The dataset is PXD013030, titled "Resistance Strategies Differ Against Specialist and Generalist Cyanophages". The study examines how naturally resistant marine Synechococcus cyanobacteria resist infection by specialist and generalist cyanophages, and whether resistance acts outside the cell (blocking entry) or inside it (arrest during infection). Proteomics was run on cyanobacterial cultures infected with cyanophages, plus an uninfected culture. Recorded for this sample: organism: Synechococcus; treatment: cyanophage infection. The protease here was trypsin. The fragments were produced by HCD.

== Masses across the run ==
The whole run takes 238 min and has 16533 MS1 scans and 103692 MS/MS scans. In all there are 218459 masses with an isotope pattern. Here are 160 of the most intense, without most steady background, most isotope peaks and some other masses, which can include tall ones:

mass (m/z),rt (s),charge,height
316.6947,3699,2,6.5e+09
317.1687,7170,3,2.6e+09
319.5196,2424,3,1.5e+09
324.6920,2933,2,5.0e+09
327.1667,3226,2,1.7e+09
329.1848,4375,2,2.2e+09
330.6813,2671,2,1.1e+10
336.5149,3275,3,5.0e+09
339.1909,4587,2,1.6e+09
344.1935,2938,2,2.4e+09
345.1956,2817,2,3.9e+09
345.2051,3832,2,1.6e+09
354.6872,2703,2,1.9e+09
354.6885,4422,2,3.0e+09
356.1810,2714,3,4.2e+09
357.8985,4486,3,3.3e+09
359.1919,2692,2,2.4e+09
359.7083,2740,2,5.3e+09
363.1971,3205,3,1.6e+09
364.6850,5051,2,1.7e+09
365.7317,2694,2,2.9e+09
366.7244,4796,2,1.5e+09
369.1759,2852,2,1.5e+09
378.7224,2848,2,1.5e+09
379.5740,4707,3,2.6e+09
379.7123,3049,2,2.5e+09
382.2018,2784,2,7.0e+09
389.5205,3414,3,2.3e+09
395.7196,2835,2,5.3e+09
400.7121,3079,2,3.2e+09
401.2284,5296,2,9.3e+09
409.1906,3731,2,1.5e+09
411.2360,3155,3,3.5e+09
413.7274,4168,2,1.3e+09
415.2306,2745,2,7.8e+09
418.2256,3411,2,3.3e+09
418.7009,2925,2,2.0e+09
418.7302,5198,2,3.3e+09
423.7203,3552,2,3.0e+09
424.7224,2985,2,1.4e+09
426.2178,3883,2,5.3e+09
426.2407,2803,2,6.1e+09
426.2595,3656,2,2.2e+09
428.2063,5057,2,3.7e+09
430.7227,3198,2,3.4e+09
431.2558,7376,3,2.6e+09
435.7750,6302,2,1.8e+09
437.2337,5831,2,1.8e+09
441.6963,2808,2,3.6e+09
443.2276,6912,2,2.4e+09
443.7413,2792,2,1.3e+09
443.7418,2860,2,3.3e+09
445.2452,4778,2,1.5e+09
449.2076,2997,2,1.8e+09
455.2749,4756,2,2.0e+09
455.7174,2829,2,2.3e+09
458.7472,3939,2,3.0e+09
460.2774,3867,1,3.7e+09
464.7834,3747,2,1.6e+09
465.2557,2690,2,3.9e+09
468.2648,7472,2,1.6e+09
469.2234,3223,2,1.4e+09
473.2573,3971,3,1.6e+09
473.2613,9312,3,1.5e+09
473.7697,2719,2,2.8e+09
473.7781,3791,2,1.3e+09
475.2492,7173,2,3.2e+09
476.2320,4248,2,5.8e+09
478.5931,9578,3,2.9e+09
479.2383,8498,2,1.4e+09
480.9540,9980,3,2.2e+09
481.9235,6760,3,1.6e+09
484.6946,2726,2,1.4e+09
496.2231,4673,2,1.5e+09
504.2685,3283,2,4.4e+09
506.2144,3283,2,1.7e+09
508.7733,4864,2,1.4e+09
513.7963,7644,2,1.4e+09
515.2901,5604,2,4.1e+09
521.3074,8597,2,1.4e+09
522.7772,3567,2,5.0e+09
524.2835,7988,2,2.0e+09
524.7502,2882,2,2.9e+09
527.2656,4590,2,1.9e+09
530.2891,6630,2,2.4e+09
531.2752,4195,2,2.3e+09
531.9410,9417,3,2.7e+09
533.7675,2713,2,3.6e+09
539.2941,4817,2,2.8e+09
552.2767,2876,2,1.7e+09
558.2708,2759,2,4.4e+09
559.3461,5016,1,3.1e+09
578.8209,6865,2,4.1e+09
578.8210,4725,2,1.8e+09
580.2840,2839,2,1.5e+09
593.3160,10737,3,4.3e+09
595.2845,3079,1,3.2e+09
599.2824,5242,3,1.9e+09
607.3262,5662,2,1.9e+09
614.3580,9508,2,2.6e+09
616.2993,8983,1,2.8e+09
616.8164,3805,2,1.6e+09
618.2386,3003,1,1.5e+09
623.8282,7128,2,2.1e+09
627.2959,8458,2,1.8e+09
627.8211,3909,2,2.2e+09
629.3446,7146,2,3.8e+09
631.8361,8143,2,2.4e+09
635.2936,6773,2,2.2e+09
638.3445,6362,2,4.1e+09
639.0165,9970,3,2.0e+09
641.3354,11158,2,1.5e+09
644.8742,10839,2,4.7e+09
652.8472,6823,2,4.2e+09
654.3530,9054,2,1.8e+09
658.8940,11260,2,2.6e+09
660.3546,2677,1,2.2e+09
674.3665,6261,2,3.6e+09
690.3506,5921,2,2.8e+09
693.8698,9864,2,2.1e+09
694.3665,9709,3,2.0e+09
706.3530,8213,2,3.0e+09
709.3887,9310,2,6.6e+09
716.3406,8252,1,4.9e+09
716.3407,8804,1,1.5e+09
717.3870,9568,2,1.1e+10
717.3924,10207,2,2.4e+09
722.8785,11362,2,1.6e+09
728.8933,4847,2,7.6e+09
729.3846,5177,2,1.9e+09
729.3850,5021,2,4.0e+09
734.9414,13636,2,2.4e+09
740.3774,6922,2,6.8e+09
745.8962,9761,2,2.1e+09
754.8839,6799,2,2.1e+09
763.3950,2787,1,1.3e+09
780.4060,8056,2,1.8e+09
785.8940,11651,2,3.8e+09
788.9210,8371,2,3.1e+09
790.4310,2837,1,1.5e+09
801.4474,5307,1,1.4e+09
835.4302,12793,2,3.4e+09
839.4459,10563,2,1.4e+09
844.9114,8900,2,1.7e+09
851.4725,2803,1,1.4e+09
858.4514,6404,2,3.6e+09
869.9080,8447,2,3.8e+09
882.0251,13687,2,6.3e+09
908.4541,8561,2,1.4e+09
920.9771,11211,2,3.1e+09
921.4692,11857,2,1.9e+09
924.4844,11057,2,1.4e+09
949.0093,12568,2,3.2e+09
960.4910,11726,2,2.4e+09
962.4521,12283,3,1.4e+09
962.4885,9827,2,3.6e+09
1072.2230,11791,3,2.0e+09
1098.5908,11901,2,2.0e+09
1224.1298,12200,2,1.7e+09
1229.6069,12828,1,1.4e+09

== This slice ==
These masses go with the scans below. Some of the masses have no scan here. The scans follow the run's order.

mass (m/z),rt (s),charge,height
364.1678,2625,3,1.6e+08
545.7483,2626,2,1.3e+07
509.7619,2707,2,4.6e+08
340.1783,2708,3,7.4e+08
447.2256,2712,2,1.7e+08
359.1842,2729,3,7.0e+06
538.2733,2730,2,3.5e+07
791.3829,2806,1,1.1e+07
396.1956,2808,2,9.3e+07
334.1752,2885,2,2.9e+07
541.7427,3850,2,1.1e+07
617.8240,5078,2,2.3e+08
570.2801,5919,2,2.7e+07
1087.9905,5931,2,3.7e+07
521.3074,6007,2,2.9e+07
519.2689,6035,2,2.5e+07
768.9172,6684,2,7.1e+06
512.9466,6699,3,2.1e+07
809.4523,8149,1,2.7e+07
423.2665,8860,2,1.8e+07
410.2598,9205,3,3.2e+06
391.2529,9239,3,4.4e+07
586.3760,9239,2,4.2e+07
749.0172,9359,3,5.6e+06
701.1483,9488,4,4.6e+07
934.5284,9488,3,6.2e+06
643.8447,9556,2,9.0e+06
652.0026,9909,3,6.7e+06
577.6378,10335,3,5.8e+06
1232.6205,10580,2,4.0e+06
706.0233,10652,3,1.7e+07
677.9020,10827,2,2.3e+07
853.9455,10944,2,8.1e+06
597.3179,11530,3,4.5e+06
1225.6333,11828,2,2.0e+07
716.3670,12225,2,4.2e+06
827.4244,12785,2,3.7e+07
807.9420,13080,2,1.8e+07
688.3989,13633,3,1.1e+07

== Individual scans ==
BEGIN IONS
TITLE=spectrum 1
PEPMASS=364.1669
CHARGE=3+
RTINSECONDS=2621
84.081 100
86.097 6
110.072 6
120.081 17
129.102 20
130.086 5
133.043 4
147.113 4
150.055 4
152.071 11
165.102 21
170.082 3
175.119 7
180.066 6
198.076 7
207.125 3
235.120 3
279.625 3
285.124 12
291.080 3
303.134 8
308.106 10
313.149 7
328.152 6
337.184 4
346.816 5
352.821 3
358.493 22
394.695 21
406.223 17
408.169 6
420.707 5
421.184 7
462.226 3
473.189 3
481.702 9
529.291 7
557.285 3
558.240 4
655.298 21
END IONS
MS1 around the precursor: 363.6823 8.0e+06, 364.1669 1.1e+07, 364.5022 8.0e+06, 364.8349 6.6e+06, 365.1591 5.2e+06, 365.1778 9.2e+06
Top hit: KFC(cam)PHC(cam)NK
Match confidence: 90%
Next best: none in contention
Assignments:
  84.081 immonium K-17
  110.072 immonium H
  120.081 immonium F
  129.102 y1-18
  130.086 y1-17
  133.043 immonium C(cam)
  147.113 y1
  279.625 y4^2
  328.152 y5^2
  358.493 precursor-17^3
  408.169 y6^2
  421.184 y3
  473.189 y7-17^2
  481.702 y7^2
  558.240 y4
  655.298 y5

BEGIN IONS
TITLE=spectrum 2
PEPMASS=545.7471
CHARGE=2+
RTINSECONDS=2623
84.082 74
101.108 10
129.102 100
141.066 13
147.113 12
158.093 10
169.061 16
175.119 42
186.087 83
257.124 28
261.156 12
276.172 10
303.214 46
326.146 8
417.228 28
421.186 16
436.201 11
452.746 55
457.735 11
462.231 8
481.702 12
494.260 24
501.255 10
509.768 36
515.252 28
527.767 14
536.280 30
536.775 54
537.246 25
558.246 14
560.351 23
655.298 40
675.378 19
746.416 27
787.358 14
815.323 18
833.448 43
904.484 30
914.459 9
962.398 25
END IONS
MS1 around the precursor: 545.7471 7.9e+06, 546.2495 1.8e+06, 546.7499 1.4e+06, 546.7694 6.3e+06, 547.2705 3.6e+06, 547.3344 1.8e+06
Same neutral mass as scan 1, at another charge and at about the same time. Shared peaks include that scan's y1, y3, y4, y5 and y7^2.
Top hit: KFC(cam)PHC(cam)NK
Match confidence: 90%
Next best: none in contention
Assignments:
  84.082 immonium K-17
  101.108 a1
  129.102 y1-18
  147.113 y1
  261.156 y2
  276.172 b2
  421.186 y3
  436.201 b3
  481.702 y7^2
  558.246 y4
  655.298 y5
  815.323 y6
  962.398 y7

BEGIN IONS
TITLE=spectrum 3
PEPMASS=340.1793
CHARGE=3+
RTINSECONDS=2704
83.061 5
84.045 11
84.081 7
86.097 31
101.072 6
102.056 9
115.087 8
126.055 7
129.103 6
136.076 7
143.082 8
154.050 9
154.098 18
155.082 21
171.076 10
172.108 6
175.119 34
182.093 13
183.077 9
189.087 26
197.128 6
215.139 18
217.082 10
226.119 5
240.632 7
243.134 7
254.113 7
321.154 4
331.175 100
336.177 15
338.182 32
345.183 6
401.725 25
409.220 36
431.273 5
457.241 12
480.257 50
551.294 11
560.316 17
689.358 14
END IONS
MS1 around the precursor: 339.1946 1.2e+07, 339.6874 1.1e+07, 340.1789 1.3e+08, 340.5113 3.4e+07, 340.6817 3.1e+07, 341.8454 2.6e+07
Top hit: SELEEQKR
Match confidence: 99%
Next best: none in contention
Assignments:
  84.045 immonium E-18
  84.081 immonium K-17
  86.097 immonium L/I
  101.072 immonium Q
  102.056 immonium E
  175.119 y1
  189.087 a2
  217.082 b2
  336.177 y5-18^2
  345.183 y5^2
  401.725 y6^2
  431.273 y3
  457.241 y7-18^2
  560.316 y4
  689.358 y5

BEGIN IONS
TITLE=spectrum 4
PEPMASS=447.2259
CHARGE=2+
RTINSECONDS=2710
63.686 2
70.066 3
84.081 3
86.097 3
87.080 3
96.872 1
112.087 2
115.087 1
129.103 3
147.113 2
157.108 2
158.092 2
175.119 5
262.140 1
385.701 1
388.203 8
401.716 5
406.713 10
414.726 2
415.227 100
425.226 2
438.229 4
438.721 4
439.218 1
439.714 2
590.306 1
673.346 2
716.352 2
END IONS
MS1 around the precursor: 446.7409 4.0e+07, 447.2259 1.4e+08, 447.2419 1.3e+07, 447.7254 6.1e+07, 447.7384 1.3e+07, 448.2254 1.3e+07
Top hit: RM(ox)AAC(cam)LR
Match confidence: 90%
Next best: none in contention
Assignments:
  86.097 immonium L/I
  112.087 immonium R-17
  157.108 y1-18
  158.092 y1-17
  175.119 y1
  415.227 precursor-64^2
  438.229 precursor-18^2
  590.306 y5
  673.346 y6-64

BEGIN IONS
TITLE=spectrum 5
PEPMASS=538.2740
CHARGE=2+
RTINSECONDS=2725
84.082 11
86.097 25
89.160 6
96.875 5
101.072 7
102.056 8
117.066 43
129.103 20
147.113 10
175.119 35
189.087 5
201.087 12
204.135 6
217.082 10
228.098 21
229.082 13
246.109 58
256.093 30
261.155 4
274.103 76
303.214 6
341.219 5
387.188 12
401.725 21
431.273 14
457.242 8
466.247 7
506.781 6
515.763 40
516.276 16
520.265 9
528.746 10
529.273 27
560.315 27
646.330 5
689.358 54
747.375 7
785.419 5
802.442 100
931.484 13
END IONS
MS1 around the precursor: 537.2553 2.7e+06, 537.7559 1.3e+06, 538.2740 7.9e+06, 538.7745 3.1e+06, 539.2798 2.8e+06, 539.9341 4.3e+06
Compared with scan 3, this peptide measures about 57.02 Da heavier. Shared peaks include scan 3's y1, y3, y4, y5 and y6^2. Moved by the same mass: that scan's b2 to 274.103.
Top hit: (cam)-SELEEQKR
Match confidence: 85%
Next best: none in contention
Assignments:
  84.082 immonium K-17
  86.097 immonium L/I
  101.072 immonium Q
  102.056 immonium E
  117.066 a1
  175.119 y1
  246.109 a2
  256.093 b2-18
  274.103 b2
  303.214 y2
  387.188 b3
  401.725 y6^2
  431.273 y3
  457.242 y7-18^2
  466.247 y7^2
  529.273 precursor-18^2
  560.315 y4
  689.358 y5
  785.419 y6-17
  802.442 y6
  931.484 y7

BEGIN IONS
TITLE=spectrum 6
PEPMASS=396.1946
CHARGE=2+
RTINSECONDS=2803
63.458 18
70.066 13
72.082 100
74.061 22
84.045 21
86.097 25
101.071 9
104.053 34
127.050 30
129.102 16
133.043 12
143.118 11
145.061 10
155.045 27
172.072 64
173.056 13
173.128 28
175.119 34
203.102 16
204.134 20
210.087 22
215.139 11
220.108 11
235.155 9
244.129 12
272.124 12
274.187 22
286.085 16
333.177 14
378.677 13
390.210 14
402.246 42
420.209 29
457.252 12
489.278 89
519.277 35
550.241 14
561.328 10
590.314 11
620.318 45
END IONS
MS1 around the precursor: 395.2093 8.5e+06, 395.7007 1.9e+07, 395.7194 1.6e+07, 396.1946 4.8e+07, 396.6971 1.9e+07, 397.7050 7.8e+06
Top hit: GNMSQVR
Match confidence: 90%
Next best: none in contention
Assignments:
  72.082 immonium V
  84.045 immonium Q-17
  101.071 immonium Q
  104.053 immonium M
  155.045 b2-17
  172.072 b2
  175.119 y1
  274.187 y2
  286.085 b3-17
  402.246 y3
  489.278 y4
  620.318 y5

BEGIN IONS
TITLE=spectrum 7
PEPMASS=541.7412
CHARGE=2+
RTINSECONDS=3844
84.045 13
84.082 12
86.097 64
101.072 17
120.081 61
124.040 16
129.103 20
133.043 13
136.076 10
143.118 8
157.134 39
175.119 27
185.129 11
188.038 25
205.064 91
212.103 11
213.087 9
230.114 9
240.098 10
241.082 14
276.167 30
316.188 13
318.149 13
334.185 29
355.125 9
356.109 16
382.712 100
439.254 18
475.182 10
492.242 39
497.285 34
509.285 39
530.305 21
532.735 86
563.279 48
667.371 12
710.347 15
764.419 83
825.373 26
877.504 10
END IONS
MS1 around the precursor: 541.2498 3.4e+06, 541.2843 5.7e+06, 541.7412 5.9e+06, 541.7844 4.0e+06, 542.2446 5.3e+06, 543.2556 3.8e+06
Top hit: QEDFASETR
Match confidence: 99%
Next best: none in contention
Assignments:
  84.045 immonium E-18
  101.072 a1
  120.081 immonium F
  175.119 y1
  230.114 a2
  240.098 b2-18
  241.082 b2-17
  276.167 y2
  355.125 b3-18
  356.109 b3-17
  492.242 y4
  532.735 precursor-18^2
  563.279 y5
  710.347 y6
  825.373 y7
Probably mixed in: GM(ox)LPHNALGR (2+, m/z 541.28): b2 205.064, b3 318.149, y5 530.305, y7 764.419, y8 877.504

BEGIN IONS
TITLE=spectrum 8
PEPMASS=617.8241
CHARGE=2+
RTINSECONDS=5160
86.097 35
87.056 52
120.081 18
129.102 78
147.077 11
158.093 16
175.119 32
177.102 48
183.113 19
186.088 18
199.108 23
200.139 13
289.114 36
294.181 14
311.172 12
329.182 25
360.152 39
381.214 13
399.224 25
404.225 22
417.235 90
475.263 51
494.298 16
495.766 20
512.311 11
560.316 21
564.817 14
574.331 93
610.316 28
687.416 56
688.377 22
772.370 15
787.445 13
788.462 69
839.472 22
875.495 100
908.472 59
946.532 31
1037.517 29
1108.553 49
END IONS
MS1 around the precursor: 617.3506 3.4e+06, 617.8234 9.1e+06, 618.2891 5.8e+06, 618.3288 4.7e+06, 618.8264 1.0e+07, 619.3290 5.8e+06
Top hit: SSNASTIVASAAR
Match confidence: 99%
Next best: none in contention
Assignments:
  86.097 immonium L/I
  87.056 immonium N
  147.077 a2
  158.093 y1-17
  175.119 y1
  186.088 NA internal
  289.114 b3
  329.182 VASA internal
  360.152 b4
  404.225 y4
  475.263 y5
  574.331 y6
  687.416 y7
  788.462 y8
  875.495 y9
  946.532 y10

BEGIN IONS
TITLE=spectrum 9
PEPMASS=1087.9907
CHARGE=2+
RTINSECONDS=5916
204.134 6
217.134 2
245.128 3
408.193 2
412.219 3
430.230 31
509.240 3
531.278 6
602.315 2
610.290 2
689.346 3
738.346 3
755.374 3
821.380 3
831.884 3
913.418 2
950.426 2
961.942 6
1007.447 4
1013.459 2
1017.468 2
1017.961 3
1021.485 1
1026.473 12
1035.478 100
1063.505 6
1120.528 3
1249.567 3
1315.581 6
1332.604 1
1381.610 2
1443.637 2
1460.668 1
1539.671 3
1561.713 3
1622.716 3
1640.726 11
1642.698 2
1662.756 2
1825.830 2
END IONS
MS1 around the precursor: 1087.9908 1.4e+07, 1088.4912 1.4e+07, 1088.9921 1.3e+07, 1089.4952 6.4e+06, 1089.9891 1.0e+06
Top hit: unknown

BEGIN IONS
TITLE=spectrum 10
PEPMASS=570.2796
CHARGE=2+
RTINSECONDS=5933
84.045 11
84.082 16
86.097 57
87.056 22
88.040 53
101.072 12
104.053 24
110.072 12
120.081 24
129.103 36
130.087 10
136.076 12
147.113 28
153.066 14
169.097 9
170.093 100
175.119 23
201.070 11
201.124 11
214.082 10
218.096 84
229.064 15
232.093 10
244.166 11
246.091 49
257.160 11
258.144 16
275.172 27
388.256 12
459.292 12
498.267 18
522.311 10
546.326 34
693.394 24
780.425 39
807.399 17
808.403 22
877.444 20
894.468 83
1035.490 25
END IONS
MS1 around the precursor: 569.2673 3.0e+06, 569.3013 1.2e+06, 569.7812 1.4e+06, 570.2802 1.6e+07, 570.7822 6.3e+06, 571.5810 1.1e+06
Top hit: NMNSFSAIQK
Match confidence: 99%
Next best: none in contention
Assignments:
  84.045 immonium Q-17
  84.082 immonium K-17
  86.097 immonium L/I
  87.056 a1
  101.072 immonium Q
  104.053 immonium M
  120.081 immonium F
  129.103 y1-18
  130.087 y1-17
  147.113 y1
  218.096 a2
  229.064 b2-17
  246.091 b2
  257.160 y2-18
  258.144 y2-17
  275.172 y2
  388.256 y3
  459.292 y4
  546.326 y5
  693.394 y6
  780.425 y7
  877.444 y8-17
  894.468 y8

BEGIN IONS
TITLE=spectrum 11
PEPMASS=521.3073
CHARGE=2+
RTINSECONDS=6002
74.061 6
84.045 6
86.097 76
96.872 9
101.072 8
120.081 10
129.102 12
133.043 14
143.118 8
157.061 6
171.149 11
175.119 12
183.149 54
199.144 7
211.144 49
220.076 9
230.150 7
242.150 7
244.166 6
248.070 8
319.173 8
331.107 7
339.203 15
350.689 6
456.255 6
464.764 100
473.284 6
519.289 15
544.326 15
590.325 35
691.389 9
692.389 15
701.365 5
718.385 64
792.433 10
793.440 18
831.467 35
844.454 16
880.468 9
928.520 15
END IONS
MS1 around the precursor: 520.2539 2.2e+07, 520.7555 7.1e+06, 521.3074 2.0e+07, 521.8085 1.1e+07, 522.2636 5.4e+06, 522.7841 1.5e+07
Top hit: IPIQASIGSR
Match confidence: 99%
Next best: none in contention
Assignments:
  84.045 immonium Q-17
  86.097 immonium L/I
  101.072 immonium Q
  175.119 y1
  183.149 a2
  211.144 b2
  242.150 IQ internal
  319.173 y3
  339.203 PIQ internal
  350.689 y7-18^2
  456.255 y9-17^2
  464.764 y9^2
  519.289 y5
  590.325 y6
  718.385 y7
  831.467 y8
  928.520 y9

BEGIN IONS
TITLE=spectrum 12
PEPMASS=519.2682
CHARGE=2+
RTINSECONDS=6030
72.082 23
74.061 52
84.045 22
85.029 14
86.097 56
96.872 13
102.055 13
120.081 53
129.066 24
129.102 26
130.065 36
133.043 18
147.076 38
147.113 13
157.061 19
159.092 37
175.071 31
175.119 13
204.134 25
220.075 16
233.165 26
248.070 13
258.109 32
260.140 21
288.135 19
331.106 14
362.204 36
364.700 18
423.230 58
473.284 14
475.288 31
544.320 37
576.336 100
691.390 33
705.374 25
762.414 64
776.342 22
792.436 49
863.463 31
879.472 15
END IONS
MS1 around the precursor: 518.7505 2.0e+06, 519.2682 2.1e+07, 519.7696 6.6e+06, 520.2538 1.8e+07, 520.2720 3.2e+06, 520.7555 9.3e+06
Top hit: SSTWTLGTGK
Match confidence: 99%
Next best: none in contention
Assignments:
  74.061 immonium T
  86.097 immonium L/I
  129.102 y1-18
  147.076 a2
  147.113 y1
  157.061 b2-18
  159.092 immonium W
  175.071 b2
  204.134 y2
  258.109 b3-18
  260.140 TW-28 internal
  288.135 TW internal
  362.204 y4
  423.230 y8-18^2
  475.288 y5
  576.336 y6
  762.414 y7
  863.463 y8

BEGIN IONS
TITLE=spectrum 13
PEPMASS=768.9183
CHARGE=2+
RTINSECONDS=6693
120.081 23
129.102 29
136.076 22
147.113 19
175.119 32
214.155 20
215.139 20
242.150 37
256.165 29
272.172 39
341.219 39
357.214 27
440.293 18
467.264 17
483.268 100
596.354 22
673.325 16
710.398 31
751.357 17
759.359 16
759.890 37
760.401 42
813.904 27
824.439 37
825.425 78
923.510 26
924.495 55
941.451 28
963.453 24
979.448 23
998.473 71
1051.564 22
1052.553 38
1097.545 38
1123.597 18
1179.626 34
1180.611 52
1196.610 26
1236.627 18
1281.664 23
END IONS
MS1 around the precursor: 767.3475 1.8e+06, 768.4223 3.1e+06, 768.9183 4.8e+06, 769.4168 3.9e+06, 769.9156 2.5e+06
Top hit: QLVVVGPC(cam)SVHDVK
Match confidence: 90%
Next best: none in contention
Assignments:
  129.102 y1-18
  147.113 y1
  214.155 a2
  242.150 b2
  256.165 VVG internal
  341.219 b3
  760.401 precursor-17^2
  941.451 y8
  998.473 y9
  1097.545 y10
  1196.610 y11

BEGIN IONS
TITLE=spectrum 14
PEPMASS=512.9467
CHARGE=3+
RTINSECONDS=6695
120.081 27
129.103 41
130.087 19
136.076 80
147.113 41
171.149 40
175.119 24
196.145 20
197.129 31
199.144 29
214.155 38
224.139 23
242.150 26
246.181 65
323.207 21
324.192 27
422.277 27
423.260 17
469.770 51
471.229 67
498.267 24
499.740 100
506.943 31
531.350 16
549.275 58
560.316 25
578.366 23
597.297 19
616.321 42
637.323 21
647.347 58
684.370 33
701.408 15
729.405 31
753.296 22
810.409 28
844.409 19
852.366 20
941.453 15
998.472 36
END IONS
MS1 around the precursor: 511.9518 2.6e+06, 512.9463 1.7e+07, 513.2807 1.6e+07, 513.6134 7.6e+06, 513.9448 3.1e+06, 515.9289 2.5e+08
Same neutral mass as scan 13, at another charge and at about the same time. Shared peaks include that scan's b2, y1, y8 and y9.
Top hit: QLVVVGPC(cam)SVHDVK
Match confidence: 99%
Next best: none in contention
Assignments:
  129.103 y1-18
  130.087 y1-17
  147.113 y1
  171.149 VV-28 internal
  199.144 VV internal
  214.155 a2
  224.139 b2-18
  242.150 b2
  246.181 y2
  323.207 b3-18
  324.192 b3-17
  422.277 b4-18
  423.260 b4-17
  471.229 y8^2
  498.267 y4
  499.740 y9^2
  506.943 precursor-18^3
  549.275 y10^2
  578.366 b6-18
  637.323 b12-18^2
  684.370 y6
  941.453 y8
  998.472 y9

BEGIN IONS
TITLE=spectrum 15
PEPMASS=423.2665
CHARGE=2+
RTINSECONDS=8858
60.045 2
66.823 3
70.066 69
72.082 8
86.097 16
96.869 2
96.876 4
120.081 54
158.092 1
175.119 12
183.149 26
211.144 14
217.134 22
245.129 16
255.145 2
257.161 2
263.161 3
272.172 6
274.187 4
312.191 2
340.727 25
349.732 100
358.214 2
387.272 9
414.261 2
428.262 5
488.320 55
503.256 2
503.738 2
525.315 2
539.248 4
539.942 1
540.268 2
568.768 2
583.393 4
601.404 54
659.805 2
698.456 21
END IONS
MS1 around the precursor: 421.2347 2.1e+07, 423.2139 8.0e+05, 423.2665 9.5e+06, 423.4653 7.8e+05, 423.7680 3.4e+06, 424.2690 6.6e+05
Top hit: FPLTLVR
Match confidence: 99%
Next best: none in contention
Assignments:
  70.066 immonium P
  72.082 immonium V
  86.097 immonium L/I
  120.081 immonium F
  158.092 y1-17
  175.119 y1
  183.149 PL-28 internal
  211.144 PL internal
  217.134 a2
  245.129 b2
  257.161 y2-17
  274.187 y2
  312.191 PLT internal
  340.727 y6-18^2
  349.732 y6^2
  358.214 b3
  387.272 y3
  414.261 precursor-18^2
  488.320 y4
  583.393 y5-18
  601.404 y5
  698.456 y6

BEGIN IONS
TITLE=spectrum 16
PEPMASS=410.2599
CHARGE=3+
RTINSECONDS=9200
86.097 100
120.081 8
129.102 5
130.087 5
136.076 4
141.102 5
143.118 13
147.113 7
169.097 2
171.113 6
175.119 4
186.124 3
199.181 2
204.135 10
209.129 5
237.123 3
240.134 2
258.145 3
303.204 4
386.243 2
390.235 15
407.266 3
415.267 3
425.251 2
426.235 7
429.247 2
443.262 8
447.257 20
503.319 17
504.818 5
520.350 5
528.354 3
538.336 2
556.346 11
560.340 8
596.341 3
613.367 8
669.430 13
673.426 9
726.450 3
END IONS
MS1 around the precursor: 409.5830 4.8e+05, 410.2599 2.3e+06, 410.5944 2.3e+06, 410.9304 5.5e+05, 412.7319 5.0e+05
Top hit: (cam)-KGSLLGIIGSVK
Match confidence: 55%
Next best: K(cam)GSLLGIIGSVK [15%]
Assignments under the best match:
  86.097 immonium L/I
  129.102 y1-18
  130.087 y1-17
  143.118 LG-28 internal
  147.113 y1
  171.113 LG internal
  186.124 b1
  240.134 GSL-18 internal
  258.145 GSL internal
  390.235 y4
  415.267 a4
  425.251 b4-18
  426.235 b4-17
  443.262 b4
  503.319 y5
  528.354 a5
  538.336 b5-18
  556.346 b5
  596.341 b6-17
  613.367 b6
  673.426 y7
  726.450 b7

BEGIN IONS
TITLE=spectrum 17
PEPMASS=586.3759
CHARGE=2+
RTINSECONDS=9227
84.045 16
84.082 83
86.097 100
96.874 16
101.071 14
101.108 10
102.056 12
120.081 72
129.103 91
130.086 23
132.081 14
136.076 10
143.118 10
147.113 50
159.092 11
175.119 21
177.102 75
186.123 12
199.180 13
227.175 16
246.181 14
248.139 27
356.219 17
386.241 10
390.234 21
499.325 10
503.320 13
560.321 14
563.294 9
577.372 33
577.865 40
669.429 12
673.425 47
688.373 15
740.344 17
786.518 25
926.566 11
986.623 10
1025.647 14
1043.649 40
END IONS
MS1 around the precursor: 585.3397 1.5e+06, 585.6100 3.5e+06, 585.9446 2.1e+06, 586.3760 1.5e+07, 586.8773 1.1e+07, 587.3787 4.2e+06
Top hit: KGSLLGIIGSVK
Match confidence: 99%
Next best: none in contention
Assignments:
  84.082 immonium K-17
  86.097 immonium L/I
  101.108 a1
  129.103 y1-18
  130.086 y1-17
  147.113 y1
  186.123 b2
  199.180 LL-28 internal
  227.175 LL internal
  246.181 y2
  386.241 b4
  390.234 y4
  499.325 b5
  503.320 y5
  577.372 precursor-18^2
  577.865 precursor-17^2
  669.429 b7
  673.425 y7
  786.518 y8
  926.566 b10
  986.623 y10
  1025.647 b11
  1043.649 y11

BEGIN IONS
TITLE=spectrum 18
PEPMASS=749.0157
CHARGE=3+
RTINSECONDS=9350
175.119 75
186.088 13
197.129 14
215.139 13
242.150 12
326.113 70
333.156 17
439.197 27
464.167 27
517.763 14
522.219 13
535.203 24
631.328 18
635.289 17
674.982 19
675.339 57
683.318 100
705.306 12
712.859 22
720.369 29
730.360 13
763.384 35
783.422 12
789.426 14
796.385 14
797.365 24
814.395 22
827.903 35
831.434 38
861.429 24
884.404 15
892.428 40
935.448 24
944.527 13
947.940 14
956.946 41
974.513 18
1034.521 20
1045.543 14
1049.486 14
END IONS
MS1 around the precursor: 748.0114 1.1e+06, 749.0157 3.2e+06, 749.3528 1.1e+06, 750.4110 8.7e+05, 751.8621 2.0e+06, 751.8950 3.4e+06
Top hit: FGQEEETYNIVAAH(cam)GYFGR
Match confidence: 65%
Next best: none in contention
Assignments:
  175.119 y1
  242.150 VAA internal
  333.156 b3
  517.763 y9^2
  631.328 y11^2
  712.859 y12^2
  763.384 y13^2
  827.903 y14^2
  892.428 y15^2
  935.448 y8
  947.940 y16-18^2
  956.946 y16^2
  1034.521 y9
  1049.486 y18^2

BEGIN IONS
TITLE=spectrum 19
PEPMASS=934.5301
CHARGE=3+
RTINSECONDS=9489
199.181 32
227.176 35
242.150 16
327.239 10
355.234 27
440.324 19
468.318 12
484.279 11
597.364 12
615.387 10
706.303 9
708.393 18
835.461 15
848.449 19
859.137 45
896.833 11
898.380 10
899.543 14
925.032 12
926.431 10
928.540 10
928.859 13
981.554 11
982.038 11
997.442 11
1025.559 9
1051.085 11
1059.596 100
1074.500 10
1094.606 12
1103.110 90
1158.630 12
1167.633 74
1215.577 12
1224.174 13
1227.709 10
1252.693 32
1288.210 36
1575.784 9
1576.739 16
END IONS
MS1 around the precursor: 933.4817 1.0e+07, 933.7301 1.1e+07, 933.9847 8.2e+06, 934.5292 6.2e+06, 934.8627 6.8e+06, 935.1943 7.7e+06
Top hit: LLAGLESPTAGEIVIGERPVSQVRPGR
Match confidence: 90%
Next best: none in contention
Assignments:
  199.181 a2
  227.176 b2
  242.150 LAG internal
  327.239 a4
  355.234 b4
  440.324 a5
  468.318 b5
  597.364 b6
  835.461 y24^3
  859.137 y25^3
  896.833 y26^3
  925.032 y17^2
  928.859 precursor-17^3
  1051.085 y20-17^2
  1059.596 y20^2
  1094.606 y21-17^2
  1103.110 y21^2
  1158.630 y22-18^2
  1167.633 y22^2
  1224.174 y23^2
  1252.693 b13
  1288.210 y25^2

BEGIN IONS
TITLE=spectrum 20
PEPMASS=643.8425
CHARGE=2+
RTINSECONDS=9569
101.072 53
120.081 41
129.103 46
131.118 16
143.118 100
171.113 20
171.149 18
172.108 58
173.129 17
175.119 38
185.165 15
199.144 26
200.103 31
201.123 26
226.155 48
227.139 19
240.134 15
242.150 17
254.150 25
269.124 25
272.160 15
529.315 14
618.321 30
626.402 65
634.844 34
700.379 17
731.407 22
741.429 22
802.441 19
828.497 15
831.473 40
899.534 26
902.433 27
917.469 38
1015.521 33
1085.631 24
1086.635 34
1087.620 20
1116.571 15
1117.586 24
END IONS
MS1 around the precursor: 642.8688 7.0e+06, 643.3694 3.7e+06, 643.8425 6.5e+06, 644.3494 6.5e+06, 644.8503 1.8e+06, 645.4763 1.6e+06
Top hit: (cam)-LTISDEPIWR
Match confidence: 85%
Next best: none in contention
Assignments:
  143.118 a1
  171.113 b1
  175.119 y1
  254.150 b2-18
  272.160 b2
  700.379 y5
  902.433 y7
  1015.521 y8
  1116.571 y9

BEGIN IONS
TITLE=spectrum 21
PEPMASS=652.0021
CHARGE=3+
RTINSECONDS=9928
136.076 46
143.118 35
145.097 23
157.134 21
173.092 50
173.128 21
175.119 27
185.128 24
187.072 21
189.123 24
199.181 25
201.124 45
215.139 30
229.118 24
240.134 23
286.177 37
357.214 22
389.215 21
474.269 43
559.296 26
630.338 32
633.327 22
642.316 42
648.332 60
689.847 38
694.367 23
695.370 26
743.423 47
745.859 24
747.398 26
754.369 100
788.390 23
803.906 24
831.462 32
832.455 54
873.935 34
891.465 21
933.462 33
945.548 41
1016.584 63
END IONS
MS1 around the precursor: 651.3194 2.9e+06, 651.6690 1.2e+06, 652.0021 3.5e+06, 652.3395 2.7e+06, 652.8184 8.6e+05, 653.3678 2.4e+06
Top hit: RYPAAALFEGEVGDVTTR isolated at M+2
Match confidence: 90%
Next best: none in contention
Assignments:
  136.076 immonium Y
  175.119 y1
  240.134 PAA internal
  559.296 b5
  630.338 b6
  648.332 y6
  743.423 b7
  747.398 y7
  788.390 b15^2
  933.462 y9

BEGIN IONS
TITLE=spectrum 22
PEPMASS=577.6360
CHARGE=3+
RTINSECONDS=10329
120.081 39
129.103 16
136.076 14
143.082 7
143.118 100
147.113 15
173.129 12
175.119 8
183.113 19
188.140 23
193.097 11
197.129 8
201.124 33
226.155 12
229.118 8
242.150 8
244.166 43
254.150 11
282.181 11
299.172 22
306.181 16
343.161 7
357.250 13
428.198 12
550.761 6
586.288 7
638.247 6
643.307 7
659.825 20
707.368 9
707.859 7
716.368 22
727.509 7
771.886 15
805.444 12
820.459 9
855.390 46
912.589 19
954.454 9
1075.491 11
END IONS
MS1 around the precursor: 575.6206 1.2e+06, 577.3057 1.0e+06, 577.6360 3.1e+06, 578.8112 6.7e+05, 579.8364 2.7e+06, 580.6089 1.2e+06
Top hit: unidentified

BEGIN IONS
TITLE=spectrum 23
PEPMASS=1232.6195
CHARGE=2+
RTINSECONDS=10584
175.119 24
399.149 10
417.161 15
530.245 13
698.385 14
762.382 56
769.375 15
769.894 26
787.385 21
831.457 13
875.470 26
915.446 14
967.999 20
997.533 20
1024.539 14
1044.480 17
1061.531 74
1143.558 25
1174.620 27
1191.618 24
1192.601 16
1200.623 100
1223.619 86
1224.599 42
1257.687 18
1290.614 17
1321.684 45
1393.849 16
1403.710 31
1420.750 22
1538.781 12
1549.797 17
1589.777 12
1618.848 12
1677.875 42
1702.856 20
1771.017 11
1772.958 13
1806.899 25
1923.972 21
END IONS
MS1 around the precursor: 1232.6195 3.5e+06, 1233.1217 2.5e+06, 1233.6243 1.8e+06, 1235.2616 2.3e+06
Top hit: ETGEIKEQEVFIGELPLM(ox)TER
Match confidence: 99%
Next best: none in contention
Assignments:
  175.119 y1
  399.149 b4-18
  417.161 b4
  530.245 b5
  698.385 y6-64
  762.382 y6
  769.375 b7-18
  787.385 b7
  875.470 y7
  915.446 b8
  967.999 y16^2
  997.533 y9-64
  1024.539 y17^2
  1044.480 b9
  1061.531 y9
  1143.558 b10
  1174.620 y10
  1200.623 precursor-64^2
  1223.619 precursor-18^2
  1257.687 y11-64
  1290.614 b11
  1321.684 y11
  1403.710 b12
  1420.750 y12
  1549.797 y13
  1589.777 b14
  1677.875 y14
  1702.856 b15
  1806.899 y15

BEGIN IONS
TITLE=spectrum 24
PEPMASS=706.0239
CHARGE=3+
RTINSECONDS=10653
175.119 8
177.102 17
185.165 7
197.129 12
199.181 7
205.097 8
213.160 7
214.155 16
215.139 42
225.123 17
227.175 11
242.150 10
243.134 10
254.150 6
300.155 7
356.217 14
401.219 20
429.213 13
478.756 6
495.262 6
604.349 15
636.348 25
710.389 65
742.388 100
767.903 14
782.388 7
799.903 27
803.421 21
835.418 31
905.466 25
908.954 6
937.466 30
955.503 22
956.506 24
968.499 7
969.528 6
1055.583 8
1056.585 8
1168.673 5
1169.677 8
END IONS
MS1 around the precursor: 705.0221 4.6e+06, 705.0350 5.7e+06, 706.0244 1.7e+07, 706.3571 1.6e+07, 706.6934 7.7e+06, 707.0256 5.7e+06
Top hit: ELGFADPDGM(ox)PLRDVLAQR
Match confidence: 90%
Next best: none in contention
Assignments:
  175.119 y1
  177.102 GF-28 internal
  185.165 VL-28 internal
  205.097 GF internal
  213.160 VL internal
  215.139 a2
  225.123 b2-18
  243.134 b2
  300.155 b3
  429.213 b4-18
  604.349 y11-64^2
  636.348 y11^2
  710.389 y13-64^2
  742.388 y13^2
  767.903 y14-64^2
  799.903 y14^2
  803.421 y15-64^2
  835.418 y15^2
  905.466 y17-64^2
  908.954 y16^2
  937.466 y17^2

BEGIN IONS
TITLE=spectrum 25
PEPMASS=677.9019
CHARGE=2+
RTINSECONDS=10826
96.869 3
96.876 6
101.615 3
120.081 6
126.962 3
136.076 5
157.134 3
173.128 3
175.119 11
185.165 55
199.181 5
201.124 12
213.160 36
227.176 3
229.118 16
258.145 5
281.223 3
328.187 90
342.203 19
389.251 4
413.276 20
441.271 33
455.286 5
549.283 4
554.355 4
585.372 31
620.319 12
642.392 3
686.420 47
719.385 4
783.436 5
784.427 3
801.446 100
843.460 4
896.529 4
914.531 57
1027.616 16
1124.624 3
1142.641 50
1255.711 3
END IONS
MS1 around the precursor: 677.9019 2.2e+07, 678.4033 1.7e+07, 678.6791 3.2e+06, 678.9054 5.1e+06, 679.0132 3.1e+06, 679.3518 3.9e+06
Top hit: VLDLIDTPVTIR
Match confidence: 99%
Next best: none in contention
Assignments:
  173.128 VT-28 internal
  175.119 y1
  185.165 a2
  199.181 LI-28 internal
  201.124 VT internal
  213.160 b2
  227.176 LI internal
  229.118 LD internal
  328.187 b3
  342.203 LDL internal
  389.251 y3
  413.276 a4
  441.271 b4
  455.286 LDLI internal
  554.355 b5
  585.372 y5
  686.420 y6
  783.436 y7-18
  784.427 y7-17
  801.446 y7
  896.529 y8-18
  914.531 y8
  1027.616 y9
  1124.624 y10-18
  1142.641 y10

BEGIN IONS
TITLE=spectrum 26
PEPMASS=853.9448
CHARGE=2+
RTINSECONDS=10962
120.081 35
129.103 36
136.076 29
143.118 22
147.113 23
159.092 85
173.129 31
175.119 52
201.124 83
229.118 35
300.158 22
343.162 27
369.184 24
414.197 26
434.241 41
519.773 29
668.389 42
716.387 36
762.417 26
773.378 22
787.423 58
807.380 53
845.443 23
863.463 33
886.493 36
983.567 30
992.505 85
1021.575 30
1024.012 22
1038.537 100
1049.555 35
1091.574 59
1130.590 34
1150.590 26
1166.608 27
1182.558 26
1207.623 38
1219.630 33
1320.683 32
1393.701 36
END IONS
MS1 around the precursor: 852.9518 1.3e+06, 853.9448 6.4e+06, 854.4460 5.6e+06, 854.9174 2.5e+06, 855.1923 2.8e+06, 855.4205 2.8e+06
Top hit: ISWTQVETGSAITWK
Match confidence: 99%
Next best: none in contention
Assignments:
  129.103 y1-18
  147.113 y1
  159.092 immonium W
  173.129 a2
  201.124 b2
  434.241 y3
  762.417 y7
  863.463 y8
  992.505 y9
  1091.574 y10
  1219.630 y11
  1320.683 y12

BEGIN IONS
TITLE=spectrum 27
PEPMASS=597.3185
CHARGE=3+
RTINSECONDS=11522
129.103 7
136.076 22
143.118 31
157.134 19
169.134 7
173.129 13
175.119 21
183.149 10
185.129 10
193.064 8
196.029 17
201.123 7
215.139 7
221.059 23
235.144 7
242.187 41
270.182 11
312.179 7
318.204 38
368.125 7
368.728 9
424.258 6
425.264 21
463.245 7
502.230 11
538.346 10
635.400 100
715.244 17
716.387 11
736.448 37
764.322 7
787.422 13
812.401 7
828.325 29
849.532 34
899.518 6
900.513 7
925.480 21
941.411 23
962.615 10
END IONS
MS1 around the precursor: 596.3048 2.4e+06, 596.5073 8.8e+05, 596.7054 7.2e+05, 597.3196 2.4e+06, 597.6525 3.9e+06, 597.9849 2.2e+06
Top hit: M(diox)GFAM(ox)ELILTPIIHR
Match confidence: 90%
Next best: none in contention
Assignments:
  175.119 y1
  193.064 a2
  215.139 LT internal
  221.059 b2
  312.179 y2
  318.204 y5^2
  368.125 b3
  368.728 y6^2
  425.264 y3
  538.346 y4
  635.400 y5
  715.244 b6
  736.448 y6
  828.325 b7
  849.532 y7
  941.411 b8
  962.615 y8

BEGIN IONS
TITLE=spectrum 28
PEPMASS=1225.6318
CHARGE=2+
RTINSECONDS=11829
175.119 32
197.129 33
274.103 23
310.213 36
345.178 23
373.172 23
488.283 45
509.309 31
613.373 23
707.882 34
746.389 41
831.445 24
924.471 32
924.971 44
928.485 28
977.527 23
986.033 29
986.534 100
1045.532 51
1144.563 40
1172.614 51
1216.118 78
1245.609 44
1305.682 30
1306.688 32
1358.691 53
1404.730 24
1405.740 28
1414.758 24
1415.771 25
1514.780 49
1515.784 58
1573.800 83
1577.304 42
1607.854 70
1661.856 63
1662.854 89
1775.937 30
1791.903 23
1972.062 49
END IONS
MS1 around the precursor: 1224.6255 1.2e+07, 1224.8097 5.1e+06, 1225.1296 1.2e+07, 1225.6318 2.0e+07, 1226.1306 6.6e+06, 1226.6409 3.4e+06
Top hit: ETGEIKEQEVFIGELPLMTER isolated at M+2
Match confidence: 80%
Next best: none in contention
Assignments:
  175.119 y1
  746.389 y6
  831.445 y14^2
  1045.532 y9
  1216.118 precursor-17^2
  1305.682 y11
  1306.688 y11 13C
  1404.730 y12
  1405.740 y12 13C
  1515.784 y13-18
  1661.856 y14
  1662.854 y14 13C

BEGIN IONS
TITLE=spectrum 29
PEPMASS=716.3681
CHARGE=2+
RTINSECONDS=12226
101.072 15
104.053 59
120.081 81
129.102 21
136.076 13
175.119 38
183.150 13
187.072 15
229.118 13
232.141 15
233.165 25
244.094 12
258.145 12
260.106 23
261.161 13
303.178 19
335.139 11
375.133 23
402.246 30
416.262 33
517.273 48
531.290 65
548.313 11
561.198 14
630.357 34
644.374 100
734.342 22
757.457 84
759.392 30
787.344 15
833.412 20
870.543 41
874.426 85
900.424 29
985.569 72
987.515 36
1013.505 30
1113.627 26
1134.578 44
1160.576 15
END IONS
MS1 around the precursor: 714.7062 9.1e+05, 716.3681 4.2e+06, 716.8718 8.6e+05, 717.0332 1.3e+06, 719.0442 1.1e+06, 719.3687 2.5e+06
Top hit: ADMQDLLLDLQR isolated at M+1
Match confidence: 99%
Next best: none in contention
Assignments:
  101.072 immonium Q
  104.053 immonium M
  175.119 y1
  187.072 b2
  229.118 DL internal
  244.094 QD internal
  260.106 MQ internal
  303.178 y2
  375.133 DMQ internal
  416.262 y3
  531.290 y4
  548.313 y9-18^2
  561.198 b5
  644.374 y5
  757.457 y6
  870.543 y7
  985.569 y8
  1113.627 y9

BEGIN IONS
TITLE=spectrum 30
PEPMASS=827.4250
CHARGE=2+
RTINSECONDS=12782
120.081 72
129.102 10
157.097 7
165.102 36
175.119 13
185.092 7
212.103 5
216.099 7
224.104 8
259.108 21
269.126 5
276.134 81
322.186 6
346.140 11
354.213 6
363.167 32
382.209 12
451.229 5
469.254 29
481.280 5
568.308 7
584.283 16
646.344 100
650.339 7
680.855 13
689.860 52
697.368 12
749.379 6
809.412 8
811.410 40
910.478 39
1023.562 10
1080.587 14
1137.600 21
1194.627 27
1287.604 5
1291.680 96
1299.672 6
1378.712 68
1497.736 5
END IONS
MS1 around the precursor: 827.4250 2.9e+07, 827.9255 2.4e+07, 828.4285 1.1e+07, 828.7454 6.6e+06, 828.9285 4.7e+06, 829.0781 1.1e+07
Top hit: FQSPGGGLVNLDFFR
Match confidence: 99%
Next best: none in contention
Assignments:
  120.081 immonium F
  157.097 SP-28 internal
  175.119 y1
  185.092 SP internal
  212.103 PGG internal
  216.099 QS internal
  259.108 b2-17
  269.126 PGGG internal
  276.134 b2
  322.186 y2
  346.140 b3-17
  363.167 b3
  382.209 PGGGL internal
  469.254 y3
  481.280 PGGGLV internal
  584.283 y4
  646.344 y12^2
  680.855 y13-18^2
  689.860 y13^2
  697.368 y5
  811.410 y6
  910.478 y7
  1023.562 y8
  1080.587 y9
  1137.600 y10
  1194.627 y11
  1291.680 y12
  1378.712 y13

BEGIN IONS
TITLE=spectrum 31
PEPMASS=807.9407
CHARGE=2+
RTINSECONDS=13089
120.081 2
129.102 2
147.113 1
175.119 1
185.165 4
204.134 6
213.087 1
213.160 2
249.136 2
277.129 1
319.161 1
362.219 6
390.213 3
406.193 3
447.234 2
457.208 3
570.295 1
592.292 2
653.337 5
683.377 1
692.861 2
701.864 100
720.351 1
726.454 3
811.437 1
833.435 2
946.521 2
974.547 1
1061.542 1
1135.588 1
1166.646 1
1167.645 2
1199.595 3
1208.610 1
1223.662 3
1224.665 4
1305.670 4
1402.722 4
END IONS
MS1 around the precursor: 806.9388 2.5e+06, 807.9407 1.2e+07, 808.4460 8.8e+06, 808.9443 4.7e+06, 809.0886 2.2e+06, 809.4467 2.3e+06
Top hit: GAPMLAVLC(cam)GGLLVSR isolated at M+1
Match confidence: 45%
Next best: none in contention
Assignments:
  175.119 y1
  974.547 y9

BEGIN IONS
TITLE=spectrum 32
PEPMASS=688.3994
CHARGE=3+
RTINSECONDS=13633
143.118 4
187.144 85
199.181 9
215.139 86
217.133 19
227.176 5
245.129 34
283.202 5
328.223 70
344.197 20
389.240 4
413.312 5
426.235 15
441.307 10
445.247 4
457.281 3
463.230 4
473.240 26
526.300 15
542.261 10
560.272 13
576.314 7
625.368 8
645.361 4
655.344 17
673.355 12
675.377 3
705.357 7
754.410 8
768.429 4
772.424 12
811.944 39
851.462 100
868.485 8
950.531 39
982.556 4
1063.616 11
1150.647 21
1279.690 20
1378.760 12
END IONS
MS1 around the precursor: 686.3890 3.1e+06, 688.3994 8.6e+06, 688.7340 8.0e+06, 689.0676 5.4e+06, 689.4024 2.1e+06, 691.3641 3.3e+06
Top hit: TLLIPFVESIVPEVHLEK
Match confidence: 99%
Next best: none in contention
Assignments:
  187.144 a2
  199.181 LL-28 internal
  215.139 b2
  217.133 PF-28 internal
  227.176 LL internal
  245.129 PF internal
  328.223 b3
  344.197 PFV internal
  389.240 y3
  413.312 a4
  426.235 y7^2
  441.307 b4
  457.281 IPFV internal
  463.230 PEVH internal
  473.240 PFVE internal
  526.300 y4
  560.272 PFVES internal
  576.314 PEVHL internal
  625.368 y5
  673.355 PFVESI internal
  705.357 PEVHLE internal
  754.410 y6
  811.944 y14^2
  851.462 y7
  868.485 y15^2
  950.531 y8
  982.556 b9-18
  1063.616 y9
  1150.647 y10
  1279.690 y11
  1378.760 y12

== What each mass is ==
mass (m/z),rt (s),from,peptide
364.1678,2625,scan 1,KFC(cam)PHC(cam)NK
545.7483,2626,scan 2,KFC(cam)PHC(cam)NK
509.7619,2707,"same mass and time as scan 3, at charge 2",SELEEQKR
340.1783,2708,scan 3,SELEEQKR
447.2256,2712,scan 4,RM(ox)AAC(cam)LR
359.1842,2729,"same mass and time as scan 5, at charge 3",(cam)-SELEEQKR
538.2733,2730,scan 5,(cam)-SELEEQKR
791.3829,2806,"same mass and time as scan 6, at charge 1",GNMSQVR
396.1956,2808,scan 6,GNMSQVR
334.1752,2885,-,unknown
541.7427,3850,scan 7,QEDFASETR
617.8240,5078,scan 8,SSNASTIVASAAR
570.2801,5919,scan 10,NMNSFSAIQK
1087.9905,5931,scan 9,unknown
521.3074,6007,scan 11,IPIQASIGSR
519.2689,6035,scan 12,SSTWTLGTGK
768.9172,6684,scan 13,QLVVVGPC(cam)SVHDVK
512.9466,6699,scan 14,QLVVVGPC(cam)SVHDVK
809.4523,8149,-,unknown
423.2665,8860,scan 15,FPLTLVR
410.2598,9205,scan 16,(cam)-KGSLLGIIGSVK (uncertain)
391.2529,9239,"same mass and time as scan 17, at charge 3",KGSLLGIIGSVK
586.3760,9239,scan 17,KGSLLGIIGSVK
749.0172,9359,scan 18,FGQEEETYNIVAAH(cam)GYFGR (uncertain)
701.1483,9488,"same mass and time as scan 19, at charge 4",LLAGLESPTAGEIVIGERPVSQVRPGR
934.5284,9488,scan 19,LLAGLESPTAGEIVIGERPVSQVRPGR
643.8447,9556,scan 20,(cam)-LTISDEPIWR
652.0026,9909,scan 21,RYPAAALFEGEVGDVTTR isolated at M+2
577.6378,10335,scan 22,unknown
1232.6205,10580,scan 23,ETGEIKEQEVFIGELPLM(ox)TER
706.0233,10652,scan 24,ELGFADPDGM(ox)PLRDVLAQR
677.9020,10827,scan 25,VLDLIDTPVTIR
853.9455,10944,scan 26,ISWTQVETGSAITWK
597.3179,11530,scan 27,M(diox)GFAM(ox)ELILTPIIHR
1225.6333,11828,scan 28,ETGEIKEQEVFIGELPLMTER isolated at M+2 (uncertain)
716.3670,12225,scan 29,ADMQDLLLDLQR isolated at M+1
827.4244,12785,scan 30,FQSPGGGLVNLDFFR
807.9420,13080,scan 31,GAPMLAVLC(cam)GGLLVSR isolated at M+1 (only a guess)
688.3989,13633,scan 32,TLLIPFVESIVPEVHLEK